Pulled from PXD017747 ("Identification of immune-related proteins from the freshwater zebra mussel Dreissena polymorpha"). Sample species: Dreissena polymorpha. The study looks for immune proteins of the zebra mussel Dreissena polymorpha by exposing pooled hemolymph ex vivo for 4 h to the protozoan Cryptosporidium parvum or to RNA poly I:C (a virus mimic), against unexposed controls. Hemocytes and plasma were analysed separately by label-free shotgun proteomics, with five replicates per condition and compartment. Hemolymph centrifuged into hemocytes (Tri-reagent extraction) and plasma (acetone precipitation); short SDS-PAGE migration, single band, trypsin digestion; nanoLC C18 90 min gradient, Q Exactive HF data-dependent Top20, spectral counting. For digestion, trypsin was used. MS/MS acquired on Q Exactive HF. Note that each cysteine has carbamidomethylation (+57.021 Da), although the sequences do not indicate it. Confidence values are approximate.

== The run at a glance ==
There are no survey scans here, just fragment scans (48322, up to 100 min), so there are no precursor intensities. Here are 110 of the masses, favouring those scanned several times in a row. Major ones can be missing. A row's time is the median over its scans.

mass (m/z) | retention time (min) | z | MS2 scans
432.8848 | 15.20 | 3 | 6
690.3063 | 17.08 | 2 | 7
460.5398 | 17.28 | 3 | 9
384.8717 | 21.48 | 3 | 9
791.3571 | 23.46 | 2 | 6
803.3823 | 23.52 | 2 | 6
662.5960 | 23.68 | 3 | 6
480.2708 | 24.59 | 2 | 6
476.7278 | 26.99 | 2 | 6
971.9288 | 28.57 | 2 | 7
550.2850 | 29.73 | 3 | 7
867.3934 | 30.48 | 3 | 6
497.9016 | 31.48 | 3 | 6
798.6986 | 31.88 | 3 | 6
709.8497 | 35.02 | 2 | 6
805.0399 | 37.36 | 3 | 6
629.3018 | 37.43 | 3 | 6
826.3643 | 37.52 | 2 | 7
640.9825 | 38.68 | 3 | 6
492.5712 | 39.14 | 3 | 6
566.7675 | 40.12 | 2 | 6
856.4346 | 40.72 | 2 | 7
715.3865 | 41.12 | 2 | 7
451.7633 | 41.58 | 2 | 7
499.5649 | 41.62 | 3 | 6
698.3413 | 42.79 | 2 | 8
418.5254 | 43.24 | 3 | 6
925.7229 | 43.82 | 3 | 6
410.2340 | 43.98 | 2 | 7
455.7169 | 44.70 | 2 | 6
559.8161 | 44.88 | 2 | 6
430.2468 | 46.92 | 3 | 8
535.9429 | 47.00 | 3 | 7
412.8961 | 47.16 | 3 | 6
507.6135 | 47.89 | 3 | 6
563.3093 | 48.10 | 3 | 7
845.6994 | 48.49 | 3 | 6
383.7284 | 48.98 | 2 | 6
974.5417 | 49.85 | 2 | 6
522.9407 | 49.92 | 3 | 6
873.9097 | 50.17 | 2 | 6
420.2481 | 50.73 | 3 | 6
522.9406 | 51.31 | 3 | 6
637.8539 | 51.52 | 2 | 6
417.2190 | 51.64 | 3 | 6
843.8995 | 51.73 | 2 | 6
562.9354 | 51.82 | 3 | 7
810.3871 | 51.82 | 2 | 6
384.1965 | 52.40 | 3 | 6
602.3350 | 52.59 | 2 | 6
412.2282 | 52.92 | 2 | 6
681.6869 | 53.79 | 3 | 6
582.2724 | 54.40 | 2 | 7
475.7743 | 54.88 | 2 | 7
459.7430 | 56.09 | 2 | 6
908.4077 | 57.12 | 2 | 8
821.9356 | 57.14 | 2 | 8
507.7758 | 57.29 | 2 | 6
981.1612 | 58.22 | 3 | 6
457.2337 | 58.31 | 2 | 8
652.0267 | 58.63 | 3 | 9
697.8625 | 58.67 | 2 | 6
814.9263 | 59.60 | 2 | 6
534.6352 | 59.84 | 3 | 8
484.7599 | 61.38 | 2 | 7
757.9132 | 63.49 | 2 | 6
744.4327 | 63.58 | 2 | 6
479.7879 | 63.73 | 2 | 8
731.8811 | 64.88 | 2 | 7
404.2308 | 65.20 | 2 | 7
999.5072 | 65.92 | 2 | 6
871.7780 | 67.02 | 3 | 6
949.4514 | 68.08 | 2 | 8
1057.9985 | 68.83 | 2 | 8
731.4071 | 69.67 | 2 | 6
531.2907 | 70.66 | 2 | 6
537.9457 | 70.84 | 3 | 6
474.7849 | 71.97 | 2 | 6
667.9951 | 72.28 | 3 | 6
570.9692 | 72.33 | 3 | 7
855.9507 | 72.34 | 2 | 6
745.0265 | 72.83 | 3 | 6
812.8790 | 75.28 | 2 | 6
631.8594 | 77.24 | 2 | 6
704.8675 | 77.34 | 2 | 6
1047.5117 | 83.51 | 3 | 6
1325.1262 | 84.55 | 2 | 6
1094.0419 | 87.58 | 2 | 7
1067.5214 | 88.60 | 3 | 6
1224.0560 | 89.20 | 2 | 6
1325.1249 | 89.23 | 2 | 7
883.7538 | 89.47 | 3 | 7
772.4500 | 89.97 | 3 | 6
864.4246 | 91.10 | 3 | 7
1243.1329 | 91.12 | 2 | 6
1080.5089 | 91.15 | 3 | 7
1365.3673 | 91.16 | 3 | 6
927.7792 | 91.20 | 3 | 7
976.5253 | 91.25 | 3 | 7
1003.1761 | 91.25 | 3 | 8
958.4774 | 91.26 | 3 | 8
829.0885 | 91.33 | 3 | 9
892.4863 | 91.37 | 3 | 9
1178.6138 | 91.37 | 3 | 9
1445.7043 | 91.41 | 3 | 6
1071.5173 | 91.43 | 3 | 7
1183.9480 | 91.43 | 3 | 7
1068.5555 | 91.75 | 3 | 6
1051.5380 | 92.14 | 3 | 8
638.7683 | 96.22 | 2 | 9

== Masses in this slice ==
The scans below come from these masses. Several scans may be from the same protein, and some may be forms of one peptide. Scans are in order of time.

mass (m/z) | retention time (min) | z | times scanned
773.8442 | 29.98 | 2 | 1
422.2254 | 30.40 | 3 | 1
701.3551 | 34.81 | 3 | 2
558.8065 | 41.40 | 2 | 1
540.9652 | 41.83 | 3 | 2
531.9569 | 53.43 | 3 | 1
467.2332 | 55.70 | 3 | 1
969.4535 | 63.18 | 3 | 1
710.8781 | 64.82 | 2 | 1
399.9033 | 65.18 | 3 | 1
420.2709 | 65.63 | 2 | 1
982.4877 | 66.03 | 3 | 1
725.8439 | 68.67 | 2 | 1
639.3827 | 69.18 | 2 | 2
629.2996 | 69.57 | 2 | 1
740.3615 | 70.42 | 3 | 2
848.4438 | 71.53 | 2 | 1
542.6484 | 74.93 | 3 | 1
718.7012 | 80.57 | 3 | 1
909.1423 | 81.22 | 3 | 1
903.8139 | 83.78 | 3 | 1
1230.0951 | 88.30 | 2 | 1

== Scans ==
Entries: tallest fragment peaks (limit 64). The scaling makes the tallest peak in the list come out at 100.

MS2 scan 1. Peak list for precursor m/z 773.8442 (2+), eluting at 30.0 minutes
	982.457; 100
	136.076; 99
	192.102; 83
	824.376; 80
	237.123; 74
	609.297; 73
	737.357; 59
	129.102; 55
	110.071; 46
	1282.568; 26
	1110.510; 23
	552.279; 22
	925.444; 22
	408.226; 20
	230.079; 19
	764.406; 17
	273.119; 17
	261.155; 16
Interpretation: YTGDGAGTSGAGGSFGGK, high, 99%
Matched peaks:
mz,ion
129.102,y1-18
136.076,Imm-Y
230.079,GDG internal
237.123,a2
261.155,y3
273.119,SGAG internal
408.226,y4
552.279,y6
609.297,y7
737.357,y9
824.376,y10
925.444,y11
982.457,y12
1110.510,y14
1282.568,y16

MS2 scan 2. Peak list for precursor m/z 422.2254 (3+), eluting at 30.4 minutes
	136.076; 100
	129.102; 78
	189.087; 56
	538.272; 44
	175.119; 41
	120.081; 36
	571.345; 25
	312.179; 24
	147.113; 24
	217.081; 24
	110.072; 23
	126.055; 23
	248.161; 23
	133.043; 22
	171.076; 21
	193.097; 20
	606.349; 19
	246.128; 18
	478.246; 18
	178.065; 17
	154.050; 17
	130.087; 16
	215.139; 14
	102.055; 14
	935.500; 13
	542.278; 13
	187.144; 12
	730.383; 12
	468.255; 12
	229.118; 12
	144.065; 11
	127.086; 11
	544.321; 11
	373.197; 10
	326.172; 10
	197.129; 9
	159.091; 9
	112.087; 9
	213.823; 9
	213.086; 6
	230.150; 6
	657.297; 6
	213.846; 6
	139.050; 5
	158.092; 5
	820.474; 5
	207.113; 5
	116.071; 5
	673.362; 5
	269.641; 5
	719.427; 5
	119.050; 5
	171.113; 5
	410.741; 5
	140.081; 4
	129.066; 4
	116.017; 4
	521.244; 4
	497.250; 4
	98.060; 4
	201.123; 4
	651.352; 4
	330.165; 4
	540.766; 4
Interpretation: SEIDTIKTETK, high, 99%
Matched peaks:
mz,ion
102.055,Imm-E
116.071,y2-17(2+)
129.102,y1-18
130.087,y1-17
147.113,y1
189.087,a2
217.081,b2
230.150,y2-18
248.161,y2
330.165,b3
410.741,y7(2+)
468.255,y8(2+)
478.246,y4
606.349,y5
719.427,y6
820.474,y7
935.500,y8

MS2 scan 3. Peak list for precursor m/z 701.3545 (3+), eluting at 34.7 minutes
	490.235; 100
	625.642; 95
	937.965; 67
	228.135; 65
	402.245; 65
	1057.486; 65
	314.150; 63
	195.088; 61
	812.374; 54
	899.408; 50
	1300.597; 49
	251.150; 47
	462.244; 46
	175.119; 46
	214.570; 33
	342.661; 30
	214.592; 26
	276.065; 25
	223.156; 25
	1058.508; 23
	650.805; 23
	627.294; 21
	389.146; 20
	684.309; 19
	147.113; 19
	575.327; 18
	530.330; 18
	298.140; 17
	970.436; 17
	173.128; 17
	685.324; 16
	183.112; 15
Interpretation: INPGLGHIGSVSASGAGHGGSGGR, fairly high, 90%
Matched peaks:
mz,ion
175.119,y1
195.088,GH internal
223.156,HI-28 internal
228.135,b2
251.150,HI internal
314.150,y7(2+)
342.661,y8(2+)
462.244,PGLGH internal
490.235,y6
575.327,PGLGHI internal
625.642,y22(3+)
627.294,y7
650.805,y16(2+)
684.309,y8
812.374,y10
899.408,y11
937.965,y22(2+)
970.436,y12
1057.486,y13
1300.597,y16

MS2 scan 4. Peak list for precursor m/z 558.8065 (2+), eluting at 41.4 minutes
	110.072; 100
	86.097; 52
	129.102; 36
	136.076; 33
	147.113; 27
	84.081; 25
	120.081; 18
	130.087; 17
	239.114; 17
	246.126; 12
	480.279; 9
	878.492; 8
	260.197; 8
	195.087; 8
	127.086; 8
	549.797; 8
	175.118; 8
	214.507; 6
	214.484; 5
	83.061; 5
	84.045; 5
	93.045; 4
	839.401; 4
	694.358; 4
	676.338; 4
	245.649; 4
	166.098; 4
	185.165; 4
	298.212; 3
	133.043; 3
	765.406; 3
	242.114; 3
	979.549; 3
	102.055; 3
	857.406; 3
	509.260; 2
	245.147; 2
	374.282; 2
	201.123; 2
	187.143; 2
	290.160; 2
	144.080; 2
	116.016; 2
Interpretation: HTLAVDGYIK, high, 99%
Matched peaks:
mz,ion
84.081,Imm-K-17
86.097,Imm-L/I
110.072,Imm-H
129.102,y1-18
130.087,y1-17
136.076,Imm-Y
147.113,y1
239.114,b2
260.197,y2
480.279,y4
549.797,precursor-18(2+)
676.338,b7-18
694.358,b7
765.406,y7
839.401,b8-18
857.406,b8
878.492,y8
979.549,y9

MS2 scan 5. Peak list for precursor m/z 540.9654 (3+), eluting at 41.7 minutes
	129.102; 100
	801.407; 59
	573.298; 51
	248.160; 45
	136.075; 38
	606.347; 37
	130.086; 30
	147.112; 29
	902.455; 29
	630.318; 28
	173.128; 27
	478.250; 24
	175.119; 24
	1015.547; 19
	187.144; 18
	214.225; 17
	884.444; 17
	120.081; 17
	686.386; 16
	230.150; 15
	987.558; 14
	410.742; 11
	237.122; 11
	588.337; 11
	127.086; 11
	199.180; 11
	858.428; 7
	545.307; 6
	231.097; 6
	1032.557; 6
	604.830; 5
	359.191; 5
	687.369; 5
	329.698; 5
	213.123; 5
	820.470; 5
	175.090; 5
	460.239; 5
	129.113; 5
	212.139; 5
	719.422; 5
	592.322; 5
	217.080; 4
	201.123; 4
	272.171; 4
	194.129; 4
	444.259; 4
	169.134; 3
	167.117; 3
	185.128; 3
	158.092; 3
Compared with scan 2, the neutral mass is about 356.22 Da heavier. Recurring here: that scan's y1, y2, y4, y5, y6, y7 and y7(2+). Moved by the same mass: that scan's b2 to 573.298 (b5 here), b3 to 686.386 (b6 here).
Interpretation: SLRSEIDTIKTETK, high, 99%
Matched peaks:
mz,ion
129.102,y1-18
129.113,Imm-R
130.086,y1-17
147.112,y1
173.128,a2
201.123,b2
217.080,SE internal
230.150,y2-18
231.097,TE internal
248.160,y2
359.191,y3-18
410.742,y7(2+)
444.259,b4
460.239,y4-18
478.250,y4
545.307,a5
573.298,b5
588.337,y5-18
606.347,y5
686.386,b6
687.369,b12(2+)
719.422,y6
801.407,b7
820.470,y7
884.444,b8-18
902.455,b8
1015.547,b9

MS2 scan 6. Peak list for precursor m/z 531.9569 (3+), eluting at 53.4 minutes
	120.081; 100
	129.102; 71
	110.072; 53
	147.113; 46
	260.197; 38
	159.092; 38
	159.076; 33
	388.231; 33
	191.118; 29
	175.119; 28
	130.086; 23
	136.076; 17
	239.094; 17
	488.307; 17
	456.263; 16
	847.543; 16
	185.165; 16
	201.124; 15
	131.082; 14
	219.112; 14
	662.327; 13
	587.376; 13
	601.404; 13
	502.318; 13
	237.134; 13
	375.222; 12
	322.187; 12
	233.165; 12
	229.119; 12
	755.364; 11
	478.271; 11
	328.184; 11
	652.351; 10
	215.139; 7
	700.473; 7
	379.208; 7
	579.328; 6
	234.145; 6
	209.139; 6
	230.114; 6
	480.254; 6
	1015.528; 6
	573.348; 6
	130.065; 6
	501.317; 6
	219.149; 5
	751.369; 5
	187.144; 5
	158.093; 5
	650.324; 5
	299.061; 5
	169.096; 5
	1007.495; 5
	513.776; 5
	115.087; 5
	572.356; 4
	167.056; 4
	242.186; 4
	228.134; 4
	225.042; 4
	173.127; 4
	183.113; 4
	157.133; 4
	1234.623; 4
Interpretation: TGAIHVGDQQVLDLK, high, 99%
Matched peaks:
mz,ion
110.072,Imm-H
129.102,y1-18
130.086,y1-17
131.082,a2
147.113,y1
159.076,b2
230.114,b3
242.186,y2-18
260.197,y2
322.187,AIH internal
328.184,VLD internal
375.222,y3
379.208,GAIH internal
480.254,b5
488.307,y4
579.328,b6
587.376,y5
751.369,b8
1007.495,b10
1015.528,y9
1234.623,y11-17

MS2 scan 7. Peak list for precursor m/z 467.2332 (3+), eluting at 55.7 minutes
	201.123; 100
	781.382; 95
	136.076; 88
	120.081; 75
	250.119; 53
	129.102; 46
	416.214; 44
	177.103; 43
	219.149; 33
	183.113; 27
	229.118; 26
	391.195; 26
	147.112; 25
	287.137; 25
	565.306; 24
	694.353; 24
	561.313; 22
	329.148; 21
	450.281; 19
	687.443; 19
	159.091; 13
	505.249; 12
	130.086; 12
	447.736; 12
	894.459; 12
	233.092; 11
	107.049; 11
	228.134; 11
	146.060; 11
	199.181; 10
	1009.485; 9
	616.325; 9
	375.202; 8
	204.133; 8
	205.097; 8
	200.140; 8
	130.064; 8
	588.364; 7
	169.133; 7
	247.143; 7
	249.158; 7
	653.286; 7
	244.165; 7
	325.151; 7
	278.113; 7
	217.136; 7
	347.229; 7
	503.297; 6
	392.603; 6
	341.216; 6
Interpretation: NYLDISEDRFK, high, 99%
Matched peaks:
mz,ion
120.081,Imm-F
129.102,y1-18
130.086,y1-17
136.076,Imm-Y
147.112,y1
183.113,IS-18 internal
201.123,IS internal
229.118,LD internal
250.119,a2
278.113,b2
391.195,b3
447.736,y7(2+)
450.281,y3
505.249,y8(2+)
565.306,y4
694.353,y5
781.382,y6
894.459,y7
1009.485,y8

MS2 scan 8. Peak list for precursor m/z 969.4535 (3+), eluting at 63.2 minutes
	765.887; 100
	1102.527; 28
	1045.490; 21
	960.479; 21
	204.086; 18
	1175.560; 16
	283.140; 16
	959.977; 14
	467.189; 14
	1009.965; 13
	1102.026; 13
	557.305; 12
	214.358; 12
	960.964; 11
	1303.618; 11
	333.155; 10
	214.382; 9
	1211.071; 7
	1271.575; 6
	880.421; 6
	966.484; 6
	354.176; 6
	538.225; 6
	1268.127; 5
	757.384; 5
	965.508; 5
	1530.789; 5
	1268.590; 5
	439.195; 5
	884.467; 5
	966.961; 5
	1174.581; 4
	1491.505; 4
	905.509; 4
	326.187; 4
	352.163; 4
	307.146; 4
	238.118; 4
Interpretation: GGSPANAFLASGDNDPYGSLESPSQPGRR picked at isotope +2, low, 60%; else GGSPAN[Deamidated]AFLASGDNDPYGSLESPSQPGRR picked at isotope +1, very low, 30%
Matched peaks (first sequence):
mz,ion
283.140,PAN internal
333.155,NAF internal
352.163,b5-18
354.176,PANA internal
467.189,b6-17
538.225,b7-17
757.384,y14-17(2+)
765.887,y14(2+)
880.421,y16(2+)
884.467,y8
1009.965,y19(2+)
1045.490,y20(2+)
1102.026,y21(2+)
1102.527,y21(2+) iso1
1175.560,y22(2+)
1211.071,y23(2+)
1303.618,y25(2+)
1530.789,y14

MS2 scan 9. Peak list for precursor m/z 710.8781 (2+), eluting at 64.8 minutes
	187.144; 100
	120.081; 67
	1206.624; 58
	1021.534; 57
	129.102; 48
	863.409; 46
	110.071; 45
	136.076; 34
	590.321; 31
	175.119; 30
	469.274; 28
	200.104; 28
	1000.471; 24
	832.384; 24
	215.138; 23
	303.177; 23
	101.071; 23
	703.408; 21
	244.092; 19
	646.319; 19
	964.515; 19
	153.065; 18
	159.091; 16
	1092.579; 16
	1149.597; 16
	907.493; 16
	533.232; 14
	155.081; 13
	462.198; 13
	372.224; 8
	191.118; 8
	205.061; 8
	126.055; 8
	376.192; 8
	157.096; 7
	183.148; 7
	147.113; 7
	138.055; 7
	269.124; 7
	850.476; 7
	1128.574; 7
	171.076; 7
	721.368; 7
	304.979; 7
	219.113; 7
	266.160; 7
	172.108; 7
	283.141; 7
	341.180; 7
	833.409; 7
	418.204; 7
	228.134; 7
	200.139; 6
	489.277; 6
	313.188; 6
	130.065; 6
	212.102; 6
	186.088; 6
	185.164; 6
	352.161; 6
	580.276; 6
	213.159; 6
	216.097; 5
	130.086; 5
Interpretation: TLGGAGGGFLTINSR, high, 99%
Matched peaks:
mz,ion
120.081,Imm-F
175.119,y1
186.088,GGA internal
187.144,a2
200.139,IN-28 internal
215.138,b2
228.134,IN internal
376.192,y3
489.277,y4
590.321,y5
703.408,y6
850.476,y7
907.493,y8
964.515,y9
1021.534,y10
1092.579,y11
1149.597,y12
1206.624,y13

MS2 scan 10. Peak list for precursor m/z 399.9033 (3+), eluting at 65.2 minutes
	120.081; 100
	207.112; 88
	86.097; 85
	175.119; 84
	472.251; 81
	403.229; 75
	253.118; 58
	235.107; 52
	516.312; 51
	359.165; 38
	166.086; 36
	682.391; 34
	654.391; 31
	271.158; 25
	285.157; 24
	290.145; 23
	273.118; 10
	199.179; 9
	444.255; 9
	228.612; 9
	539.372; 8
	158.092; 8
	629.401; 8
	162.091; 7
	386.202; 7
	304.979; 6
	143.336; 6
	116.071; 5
Interpretation: DSRLPLLLDR, high, 99%
Matched peaks:
mz,ion
86.097,Imm-L/I
158.092,y1-17
175.119,y1
273.118,y2-17
285.157,b5(2+)
290.145,y2
359.165,b3
386.202,y3-17
403.229,y3
444.255,a4
472.251,b4
516.312,y4
629.401,y5
654.391,a6
682.391,b6

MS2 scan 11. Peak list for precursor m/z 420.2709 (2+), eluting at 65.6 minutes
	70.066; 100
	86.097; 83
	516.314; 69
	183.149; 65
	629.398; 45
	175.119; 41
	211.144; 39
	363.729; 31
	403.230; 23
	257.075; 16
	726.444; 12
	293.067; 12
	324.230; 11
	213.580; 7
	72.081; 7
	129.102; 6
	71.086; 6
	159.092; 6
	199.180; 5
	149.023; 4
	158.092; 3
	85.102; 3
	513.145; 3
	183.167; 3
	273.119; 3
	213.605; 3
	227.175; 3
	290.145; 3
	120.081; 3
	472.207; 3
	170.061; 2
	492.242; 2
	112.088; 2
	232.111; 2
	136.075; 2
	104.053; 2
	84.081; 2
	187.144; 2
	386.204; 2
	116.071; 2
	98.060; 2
Compared with scan 10, the neutral mass is about 358.16 Da lighter. The peaks in common include scan 10's y1, y2, y3, y4 and y5. Moved by the same mass: scan 10's b6 to 324.230 (b3 here).
Interpretation: LPLLLDR, high, 99%
Matched peaks:
mz,ion
70.066,Imm-P
86.097,Imm-L/I
112.088,Imm-R-17
158.092,y1-17
175.119,y1
183.149,a2
199.180,LL-28 internal
211.144,b2
227.175,LL internal
273.119,y2-17
290.145,y2
324.230,b3
363.729,y6(2+)
386.204,y3-17
403.230,y3
516.314,y4
629.398,y5
726.444,y6

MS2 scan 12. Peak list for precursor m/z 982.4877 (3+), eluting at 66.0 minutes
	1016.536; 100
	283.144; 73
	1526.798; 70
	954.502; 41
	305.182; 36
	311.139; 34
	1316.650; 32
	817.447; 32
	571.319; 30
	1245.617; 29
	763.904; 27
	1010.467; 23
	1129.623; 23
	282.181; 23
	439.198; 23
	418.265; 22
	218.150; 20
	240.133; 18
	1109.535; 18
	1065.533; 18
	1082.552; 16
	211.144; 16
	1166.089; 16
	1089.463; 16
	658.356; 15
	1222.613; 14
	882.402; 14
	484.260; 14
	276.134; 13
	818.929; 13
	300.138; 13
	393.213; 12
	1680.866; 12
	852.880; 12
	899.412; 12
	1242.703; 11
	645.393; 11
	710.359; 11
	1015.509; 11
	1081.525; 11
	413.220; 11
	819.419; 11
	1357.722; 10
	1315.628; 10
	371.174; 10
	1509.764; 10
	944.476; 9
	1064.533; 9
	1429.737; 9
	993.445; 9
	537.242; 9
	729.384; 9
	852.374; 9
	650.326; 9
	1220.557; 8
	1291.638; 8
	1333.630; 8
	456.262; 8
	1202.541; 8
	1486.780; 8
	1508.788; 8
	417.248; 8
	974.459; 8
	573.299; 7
Interpretation: APAMLMPHESTVGHEDILPSNEIITSR, fairly high, 90%
Matched peaks:
mz,ion
240.133,b3
300.138,PAM internal
371.174,b4
413.220,PAML internal
456.262,a5
484.260,b5
852.374,b16(2+)
852.880,b16(2+) iso1
1016.536,y9
1129.623,y10
1166.089,y21(2+)
1222.613,y22-18(2+)
1242.703,y11
1333.630,b25-18(2+)
1357.722,y12
1486.780,y13
1680.866,y15

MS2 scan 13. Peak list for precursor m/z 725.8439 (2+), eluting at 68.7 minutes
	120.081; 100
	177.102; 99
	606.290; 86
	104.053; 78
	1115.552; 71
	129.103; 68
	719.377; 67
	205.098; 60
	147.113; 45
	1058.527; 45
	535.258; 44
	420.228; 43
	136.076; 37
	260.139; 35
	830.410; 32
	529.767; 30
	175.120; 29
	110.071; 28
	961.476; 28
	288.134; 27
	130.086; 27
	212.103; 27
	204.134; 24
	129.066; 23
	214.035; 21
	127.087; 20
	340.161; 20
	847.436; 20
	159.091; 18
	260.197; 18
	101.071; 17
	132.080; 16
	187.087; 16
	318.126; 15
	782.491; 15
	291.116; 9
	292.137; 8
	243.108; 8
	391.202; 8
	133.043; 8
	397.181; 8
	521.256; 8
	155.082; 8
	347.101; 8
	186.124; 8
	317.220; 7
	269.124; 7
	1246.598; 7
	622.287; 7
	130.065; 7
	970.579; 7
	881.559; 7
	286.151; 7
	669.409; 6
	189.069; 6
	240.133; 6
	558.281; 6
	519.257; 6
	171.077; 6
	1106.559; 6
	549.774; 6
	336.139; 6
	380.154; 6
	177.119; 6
Interpretation: GFMGPNQLADCLK, high, 99%
Matched peaks:
mz,ion
101.071,Imm-Q
104.053,Imm-M
120.081,Imm-F
127.087,GP-28 internal
129.103,y1-18
130.086,y1-17
133.043,Imm-C(cam)
147.113,y1
155.082,GP internal
177.102,a2
187.087,b2-18
189.069,MG internal
205.098,b2
212.103,PN internal
243.108,NQ internal
260.197,y2
269.124,GPN internal
318.126,b3-18
336.139,b3
340.161,PNQ internal
347.101,ADC internal
397.181,GPNQ internal
420.228,y3
521.256,y9-17(2+)
529.767,y9(2+)
535.258,y4
549.774,y10-17(2+)
558.281,y10(2+)
606.290,y5
719.377,y6
830.410,y7-17
847.436,y7
961.476,y8
1058.527,y9
1115.552,y10
1246.598,y11

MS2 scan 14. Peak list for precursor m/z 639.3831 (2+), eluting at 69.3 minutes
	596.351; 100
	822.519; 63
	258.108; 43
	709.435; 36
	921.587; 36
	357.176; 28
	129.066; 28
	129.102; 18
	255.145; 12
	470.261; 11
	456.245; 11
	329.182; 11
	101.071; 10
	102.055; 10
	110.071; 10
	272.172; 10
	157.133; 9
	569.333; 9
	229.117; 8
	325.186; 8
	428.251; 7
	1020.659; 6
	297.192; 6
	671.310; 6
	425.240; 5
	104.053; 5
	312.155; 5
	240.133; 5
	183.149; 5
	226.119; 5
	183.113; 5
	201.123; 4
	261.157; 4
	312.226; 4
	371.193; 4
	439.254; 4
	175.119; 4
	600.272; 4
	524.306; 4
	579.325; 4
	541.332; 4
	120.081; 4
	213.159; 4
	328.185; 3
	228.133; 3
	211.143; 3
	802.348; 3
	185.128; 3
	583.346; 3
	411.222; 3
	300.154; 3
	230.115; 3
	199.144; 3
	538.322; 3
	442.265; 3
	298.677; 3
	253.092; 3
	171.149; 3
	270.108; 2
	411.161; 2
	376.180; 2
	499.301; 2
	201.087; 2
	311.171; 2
Interpretation: GAEVVLIPAGVPR, high, 99%
Matched peaks:
mz,ion
101.071,a2
102.055,Imm-E
129.066,b2
171.149,VV-28 internal
175.119,y1
183.149,IP-28 internal
199.144,VV internal
201.087,AE internal
201.123,EV-28 internal
211.143,IP internal
213.159,VL internal
226.119,PAG internal
228.133,AGV internal
229.117,EV internal
230.115,a3
255.145,y2-17
258.108,b3
272.172,y2
298.677,y6(2+)
300.154,AEV internal
312.226,VVL internal
325.186,PAGV internal
328.185,EVV internal
329.182,a4
357.176,b4
428.251,a5
456.245,b5
499.301,y5
541.332,a6
569.333,b6
579.325,y6-17
596.351,y6
709.435,y7
822.519,y8
921.587,y9
1020.659,y10

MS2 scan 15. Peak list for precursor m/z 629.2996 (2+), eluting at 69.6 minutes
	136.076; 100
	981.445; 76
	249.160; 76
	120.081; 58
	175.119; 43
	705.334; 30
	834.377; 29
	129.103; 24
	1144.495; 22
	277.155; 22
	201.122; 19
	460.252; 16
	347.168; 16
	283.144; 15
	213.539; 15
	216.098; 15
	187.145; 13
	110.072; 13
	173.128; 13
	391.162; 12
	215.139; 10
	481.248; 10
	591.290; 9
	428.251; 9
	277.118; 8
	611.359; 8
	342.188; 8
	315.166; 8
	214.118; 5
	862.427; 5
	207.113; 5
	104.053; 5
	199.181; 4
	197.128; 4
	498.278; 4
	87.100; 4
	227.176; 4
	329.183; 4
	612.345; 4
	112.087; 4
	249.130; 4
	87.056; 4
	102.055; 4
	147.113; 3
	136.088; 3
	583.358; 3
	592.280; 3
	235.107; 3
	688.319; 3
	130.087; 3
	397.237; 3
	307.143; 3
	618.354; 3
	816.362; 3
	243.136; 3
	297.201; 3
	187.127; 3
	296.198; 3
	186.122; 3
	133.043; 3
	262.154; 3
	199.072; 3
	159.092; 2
Interpretation: IYFENMIGDR, high, 99%
Matched peaks:
mz,ion
87.056,Imm-N
102.055,Imm-E
104.053,Imm-M
112.087,Imm-R-17
120.081,Imm-F
136.076,Imm-Y
175.119,y1
249.160,a2
277.118,FE internal
277.155,b2
347.168,y3
391.162,FEN internal
460.252,y4
591.290,y5
705.334,y6
816.362,y7-18
834.377,y7
981.445,y8

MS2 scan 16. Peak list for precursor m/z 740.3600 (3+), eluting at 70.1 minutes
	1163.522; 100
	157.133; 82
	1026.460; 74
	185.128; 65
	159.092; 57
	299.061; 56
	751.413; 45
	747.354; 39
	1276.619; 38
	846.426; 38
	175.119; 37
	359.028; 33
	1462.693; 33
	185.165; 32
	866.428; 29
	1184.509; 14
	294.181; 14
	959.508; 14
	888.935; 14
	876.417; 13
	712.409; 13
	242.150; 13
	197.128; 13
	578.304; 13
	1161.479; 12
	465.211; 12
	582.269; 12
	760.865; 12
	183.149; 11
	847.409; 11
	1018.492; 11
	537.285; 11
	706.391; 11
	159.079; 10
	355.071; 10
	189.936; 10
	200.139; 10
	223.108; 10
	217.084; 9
Interpretation: LAGGGSGGSIWLHCDTITGFGR, high, 99%
Matched peaks:
mz,ion
157.133,a2
159.092,Imm-W
175.119,y1
185.128,b2
217.084,DT internal
242.150,b3
537.285,y5
582.269,y10(2+)
751.413,y7
866.428,y8
888.935,y16(2+)
1026.460,y9
1163.522,y10
1276.619,y11
1462.693,y12

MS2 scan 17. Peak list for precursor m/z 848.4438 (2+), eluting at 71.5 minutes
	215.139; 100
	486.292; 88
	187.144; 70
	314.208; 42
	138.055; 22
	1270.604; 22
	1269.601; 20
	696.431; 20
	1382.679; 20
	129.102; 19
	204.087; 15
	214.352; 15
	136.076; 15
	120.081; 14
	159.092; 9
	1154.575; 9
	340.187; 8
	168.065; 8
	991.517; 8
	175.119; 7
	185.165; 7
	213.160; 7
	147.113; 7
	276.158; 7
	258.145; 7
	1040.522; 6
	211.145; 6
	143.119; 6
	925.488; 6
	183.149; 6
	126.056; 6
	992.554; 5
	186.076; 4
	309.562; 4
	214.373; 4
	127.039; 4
Interpretation: TLVIDNDDNPLPLEK, high, 99%
Matched peaks:
mz,ion
129.102,y1-18
147.113,y1
183.149,PL-28 internal
185.165,LV-28 internal
187.144,a2
211.145,PL internal
213.160,LV internal
215.139,b2
258.145,y2-18
276.158,y2
314.208,b3
340.187,PLE internal
486.292,y4
696.431,y6
925.488,y8
1040.522,y9
1154.575,y10
1269.601,y11
1270.604,y11 iso1
1382.679,y12

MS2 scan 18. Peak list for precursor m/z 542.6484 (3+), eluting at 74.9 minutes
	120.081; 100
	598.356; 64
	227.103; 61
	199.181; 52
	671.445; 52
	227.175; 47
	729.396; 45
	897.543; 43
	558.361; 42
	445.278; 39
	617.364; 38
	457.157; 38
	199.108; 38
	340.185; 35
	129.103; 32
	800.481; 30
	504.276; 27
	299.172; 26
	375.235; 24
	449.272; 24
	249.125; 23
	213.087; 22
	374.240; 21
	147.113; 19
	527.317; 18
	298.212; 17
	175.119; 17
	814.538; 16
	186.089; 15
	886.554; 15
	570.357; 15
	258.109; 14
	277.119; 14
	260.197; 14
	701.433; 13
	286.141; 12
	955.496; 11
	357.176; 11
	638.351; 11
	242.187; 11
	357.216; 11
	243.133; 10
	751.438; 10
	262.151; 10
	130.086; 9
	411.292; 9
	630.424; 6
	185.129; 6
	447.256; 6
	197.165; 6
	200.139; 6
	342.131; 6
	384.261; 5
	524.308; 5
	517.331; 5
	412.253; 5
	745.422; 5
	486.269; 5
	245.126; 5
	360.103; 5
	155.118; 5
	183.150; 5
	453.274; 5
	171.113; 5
Interpretation: KLVDAAMPELLANIK, high, 99%
Matched peaks:
mz,ion
129.103,y1-18
130.086,y1-17
147.113,y1
242.187,b2
258.109,DAA internal
260.197,y2
286.141,VDA internal
298.212,LLA internal
299.172,LAN internal
340.185,PEL internal
357.176,VDAA internal
357.216,y3-17
374.240,y3
412.253,LLAN internal
445.278,y4
449.272,y8(2+)
453.274,PELL internal
524.308,PELLA internal
527.317,b5
558.361,y5
570.357,a6
598.356,b6
638.351,PELLAN internal
671.445,y6
729.396,b7
800.481,y7
897.543,y8
955.496,b9

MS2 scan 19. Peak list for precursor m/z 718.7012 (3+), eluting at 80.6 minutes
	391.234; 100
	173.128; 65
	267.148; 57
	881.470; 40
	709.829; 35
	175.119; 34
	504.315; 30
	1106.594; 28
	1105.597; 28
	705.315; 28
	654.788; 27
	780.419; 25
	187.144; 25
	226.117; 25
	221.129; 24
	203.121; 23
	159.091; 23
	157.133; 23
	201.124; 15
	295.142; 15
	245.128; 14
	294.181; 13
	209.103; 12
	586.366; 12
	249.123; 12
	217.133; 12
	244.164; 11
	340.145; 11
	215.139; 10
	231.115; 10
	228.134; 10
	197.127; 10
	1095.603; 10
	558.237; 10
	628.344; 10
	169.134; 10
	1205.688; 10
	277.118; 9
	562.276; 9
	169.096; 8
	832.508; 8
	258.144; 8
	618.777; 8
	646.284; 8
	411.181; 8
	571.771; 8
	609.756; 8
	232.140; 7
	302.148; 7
Interpretation: FFMAHAPQGATLTFELPFK picked at isotope +1, fairly high, 90%
Matched peaks:
mz,ion
267.148,a2
294.181,y2
295.142,b2
391.234,y3
411.181,MAHA internal
504.315,y4
705.315,b6
780.419,y6
881.470,y7
1095.603,y9

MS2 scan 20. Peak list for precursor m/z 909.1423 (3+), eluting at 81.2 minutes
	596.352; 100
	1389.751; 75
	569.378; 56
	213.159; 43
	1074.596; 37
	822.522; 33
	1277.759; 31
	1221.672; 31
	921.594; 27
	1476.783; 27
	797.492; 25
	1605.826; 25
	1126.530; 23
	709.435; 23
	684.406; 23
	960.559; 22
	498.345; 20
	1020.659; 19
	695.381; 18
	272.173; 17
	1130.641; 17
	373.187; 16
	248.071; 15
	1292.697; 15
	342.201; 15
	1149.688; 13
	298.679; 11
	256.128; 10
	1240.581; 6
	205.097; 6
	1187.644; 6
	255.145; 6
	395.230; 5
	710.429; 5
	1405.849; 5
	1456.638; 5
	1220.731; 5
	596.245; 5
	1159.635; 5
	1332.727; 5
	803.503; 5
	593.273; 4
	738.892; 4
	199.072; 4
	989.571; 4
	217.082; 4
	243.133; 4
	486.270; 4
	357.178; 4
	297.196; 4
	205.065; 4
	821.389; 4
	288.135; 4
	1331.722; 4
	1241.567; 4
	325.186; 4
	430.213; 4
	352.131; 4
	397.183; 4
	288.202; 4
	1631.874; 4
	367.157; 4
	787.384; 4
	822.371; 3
Relative to scan 14, this peptide measures about 1447.65 Da heavier. The peaks in common include that scan's y2, y6, y6(2+), y7, y8, y9 and y10.
Interpretation: GFM[Oxidation]GPNQLADCLKGAEVVLIPAGVPR, high, 99%
Matched peaks:
mz,ion
205.097,b2
255.145,y2-17
272.173,y2
288.135,b3-64
298.679,y6(2+)
325.186,PAGV internal
352.131,b3
357.178,GAEV internal
397.183,GPNQ internal
596.352,y6
709.435,y7
822.522,y8
921.594,y9
989.571,y19(2+)
1020.659,y10
1149.688,y11
1187.644,y23(2+)
1220.731,y12
1277.759,y13
1405.849,y14

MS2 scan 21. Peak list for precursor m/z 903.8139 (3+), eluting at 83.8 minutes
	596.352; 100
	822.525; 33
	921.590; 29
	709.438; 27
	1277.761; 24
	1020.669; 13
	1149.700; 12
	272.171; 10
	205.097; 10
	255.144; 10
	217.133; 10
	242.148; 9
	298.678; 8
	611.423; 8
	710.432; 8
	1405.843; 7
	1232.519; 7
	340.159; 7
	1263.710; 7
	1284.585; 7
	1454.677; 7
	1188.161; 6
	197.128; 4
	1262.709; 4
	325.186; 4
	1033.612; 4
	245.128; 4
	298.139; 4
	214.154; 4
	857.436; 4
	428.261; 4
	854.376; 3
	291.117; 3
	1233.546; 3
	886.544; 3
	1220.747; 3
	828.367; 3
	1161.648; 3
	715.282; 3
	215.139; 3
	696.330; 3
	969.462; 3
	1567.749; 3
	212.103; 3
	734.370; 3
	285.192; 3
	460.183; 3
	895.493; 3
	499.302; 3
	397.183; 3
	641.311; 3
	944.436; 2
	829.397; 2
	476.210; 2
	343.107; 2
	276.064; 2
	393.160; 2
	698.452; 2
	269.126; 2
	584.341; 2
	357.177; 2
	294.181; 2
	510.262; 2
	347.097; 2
Relative to scan 20, this peptide measures about 15.99 Da lighter. Recurring here: that scan's y7, y8, y9, y10, y11, y12, y13 and y14.
Interpretation: GFMGPNQLADCLKGAEVVLIPAGVPR, high, 99%
Matched peaks:
mz,ion
197.128,VP internal
205.097,b2
212.103,PN internal
214.154,QL-28 internal
242.148,QL internal
255.144,y2-17
269.126,GPN internal
272.171,y2
276.064,DC internal
298.678,y6(2+)
325.186,PAGV internal
340.159,PNQ internal
357.177,GAEV internal
393.160,b4
397.183,GPNQ internal
428.261,y4
499.302,y5
596.352,y6
709.438,y7
715.282,b7-17
822.525,y8
828.367,b8-17
921.590,y9
1020.669,y10
1149.700,y11
1220.747,y12
1277.761,y13
1405.843,y14

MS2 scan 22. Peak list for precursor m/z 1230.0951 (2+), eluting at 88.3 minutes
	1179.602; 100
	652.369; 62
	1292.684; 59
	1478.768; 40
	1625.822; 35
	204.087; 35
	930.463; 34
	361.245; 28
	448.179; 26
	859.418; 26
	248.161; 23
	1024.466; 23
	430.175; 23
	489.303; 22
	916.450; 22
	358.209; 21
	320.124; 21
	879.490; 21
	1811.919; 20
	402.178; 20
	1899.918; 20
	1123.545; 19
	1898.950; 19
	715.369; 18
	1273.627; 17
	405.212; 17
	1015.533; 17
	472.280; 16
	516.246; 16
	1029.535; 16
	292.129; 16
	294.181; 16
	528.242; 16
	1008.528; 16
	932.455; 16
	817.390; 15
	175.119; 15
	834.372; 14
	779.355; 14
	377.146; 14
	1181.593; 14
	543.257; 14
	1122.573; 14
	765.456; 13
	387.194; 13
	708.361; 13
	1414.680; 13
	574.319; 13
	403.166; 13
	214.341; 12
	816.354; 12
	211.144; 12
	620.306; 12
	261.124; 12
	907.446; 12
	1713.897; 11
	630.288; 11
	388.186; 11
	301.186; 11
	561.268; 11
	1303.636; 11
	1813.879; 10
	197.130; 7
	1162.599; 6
Interpretation: AGFGDLSGEFWLGNENIYQLTK, high, 99%
Matched peaks:
mz,ion
248.161,y2
292.129,YQ internal
320.124,FGD internal
361.245,y3
377.146,GFGD internal
405.212,IYQ internal
430.175,b5-18
448.179,b5
472.280,y4-17
489.303,y4
543.257,b6-18
561.268,b6
630.288,b7-18
652.369,y5
765.456,y6
816.354,b9-18
834.372,b9
879.490,y7
1008.528,y8
1122.573,y9
1179.602,y10
1292.684,y11
1478.768,y12
1625.822,y13
1811.919,y15
1898.950,y16

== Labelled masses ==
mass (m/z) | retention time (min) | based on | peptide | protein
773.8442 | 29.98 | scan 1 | YTGDGAGTSGAGGSFGGK | F5/8 type C domain-containing protein (A0A9D4MPW6)
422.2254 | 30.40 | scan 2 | SEIDTIKTETK | Fibrinogen C-terminal domain-containing protein (A0A9D4F7Y5)
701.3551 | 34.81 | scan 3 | INPGLGHIGSVSASGAGHGGSGGR | F5/8 type C domain-containing protein (A0A9D4MPW6)
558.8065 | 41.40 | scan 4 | HTLAVDGYIK | F5/8 type C domain-containing protein (A0A9D4MPW6)
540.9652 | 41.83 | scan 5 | SLRSEIDTIKTETK | Fibrinogen C-terminal domain-containing protein (A0A9D4F7Y5)
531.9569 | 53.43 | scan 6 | TGAIHVGDQQVLDLK | F5/8 type C domain-containing protein (A0A9D4MPW6)
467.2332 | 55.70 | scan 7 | NYLDISEDRFK | F5/8 type C domain-containing protein (A0A9D4MPW6)
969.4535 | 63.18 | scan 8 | GGSPANAFLASGDNDPYGSLESPSQPGRR picked at isotope +2 (uncertain) | F5/8 type C domain-containing protein (A0A9D4MPW6)
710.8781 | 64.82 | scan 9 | TLGGAGGGFLTINSR | F5/8 type C domain-containing protein (A0A9D4MPW6)
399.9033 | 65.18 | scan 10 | DSRLPLLLDR | Cytosolic purine 5'-nucleotidase (A0A9D4IW24)
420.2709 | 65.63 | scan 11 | LPLLLDR | Cytosolic purine 5'-nucleotidase (A0A9D4IW24)
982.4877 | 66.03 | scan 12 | APAMLMPHESTVGHEDILPSNEIITSR | Cytosolic purine 5'-nucleotidase (A0A9D4IW24)
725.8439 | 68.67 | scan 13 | GFMGPNQLADCLK | Malate dehydrogenase (A0A9D4S426)
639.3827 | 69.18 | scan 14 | GAEVVLIPAGVPR | Malate dehydrogenase (A0A9D4S426)
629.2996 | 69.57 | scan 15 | IYFENMIGDR | F5/8 type C domain-containing protein (A0A9D4MPW6)
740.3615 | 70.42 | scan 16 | LAGGGSGGSIWLHCDTITGFGR | F5/8 type C domain-containing protein (A0A9D4MPW6)
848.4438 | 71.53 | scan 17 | TLVIDNDDNPLPLEK | F5/8 type C domain-containing protein (A0A9D4MPW6)
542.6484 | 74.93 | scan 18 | KLVDAAMPELLANIK | Malate dehydrogenase (A0A9D4S426)
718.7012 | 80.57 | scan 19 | FFMAHAPQGATLTFELPFK picked at isotope +1 | F5/8 type C domain-containing protein (A0A9D4MPW6)
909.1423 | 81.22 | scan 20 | GFM[Oxidation]GPNQLADCLKGAEVVLIPAGVPR | Malate dehydrogenase (A0A9D4S426)
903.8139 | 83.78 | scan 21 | GFMGPNQLADCLKGAEVVLIPAGVPR | Malate dehydrogenase (A0A9D4S426)
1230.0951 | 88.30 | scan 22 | AGFGDLSGEFWLGNENIYQLTK | Fibrinogen C-terminal domain-containing protein (A0A9D4F7Y5)

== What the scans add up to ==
- Scans 1, 3, 4, 6, 7, 8, 9, 15, 16, 17 and 19: 11 peptides of F5/8 type C domain-containing protein (DPMN_003957, A0A9D4MPW6). These scans cover residues 12-40, 1444-1461, 2082-2106, 2256-2279, 2343-2364, 2452-2466, 3338-3348, 3623-3632, 4221-4235 and 4844-4862 of its 4935 residues.
- Scans 2, 5 and 22: 3 peptides of Fibrinogen C-terminal domain-containing protein (DPMN_145215, A0A9D4F7Y5). These scans cover residues 184-197 and 337-358 of its 488 residues.
- Scans 10, 11 and 12: 3 peptides of Cytosolic purine 5'-nucleotidase (DPMN_164379, A0A9D4IW24). These scans cover residues 99-108 and 348-374 of its 434 residues.
- Scans 13, 14, 18, 20 and 21: 4 peptides of Malate dehydrogenase (DPMN_015917, A0A9D4S426). These scans cover residues 79-104 and 314-328 of its 337 residues.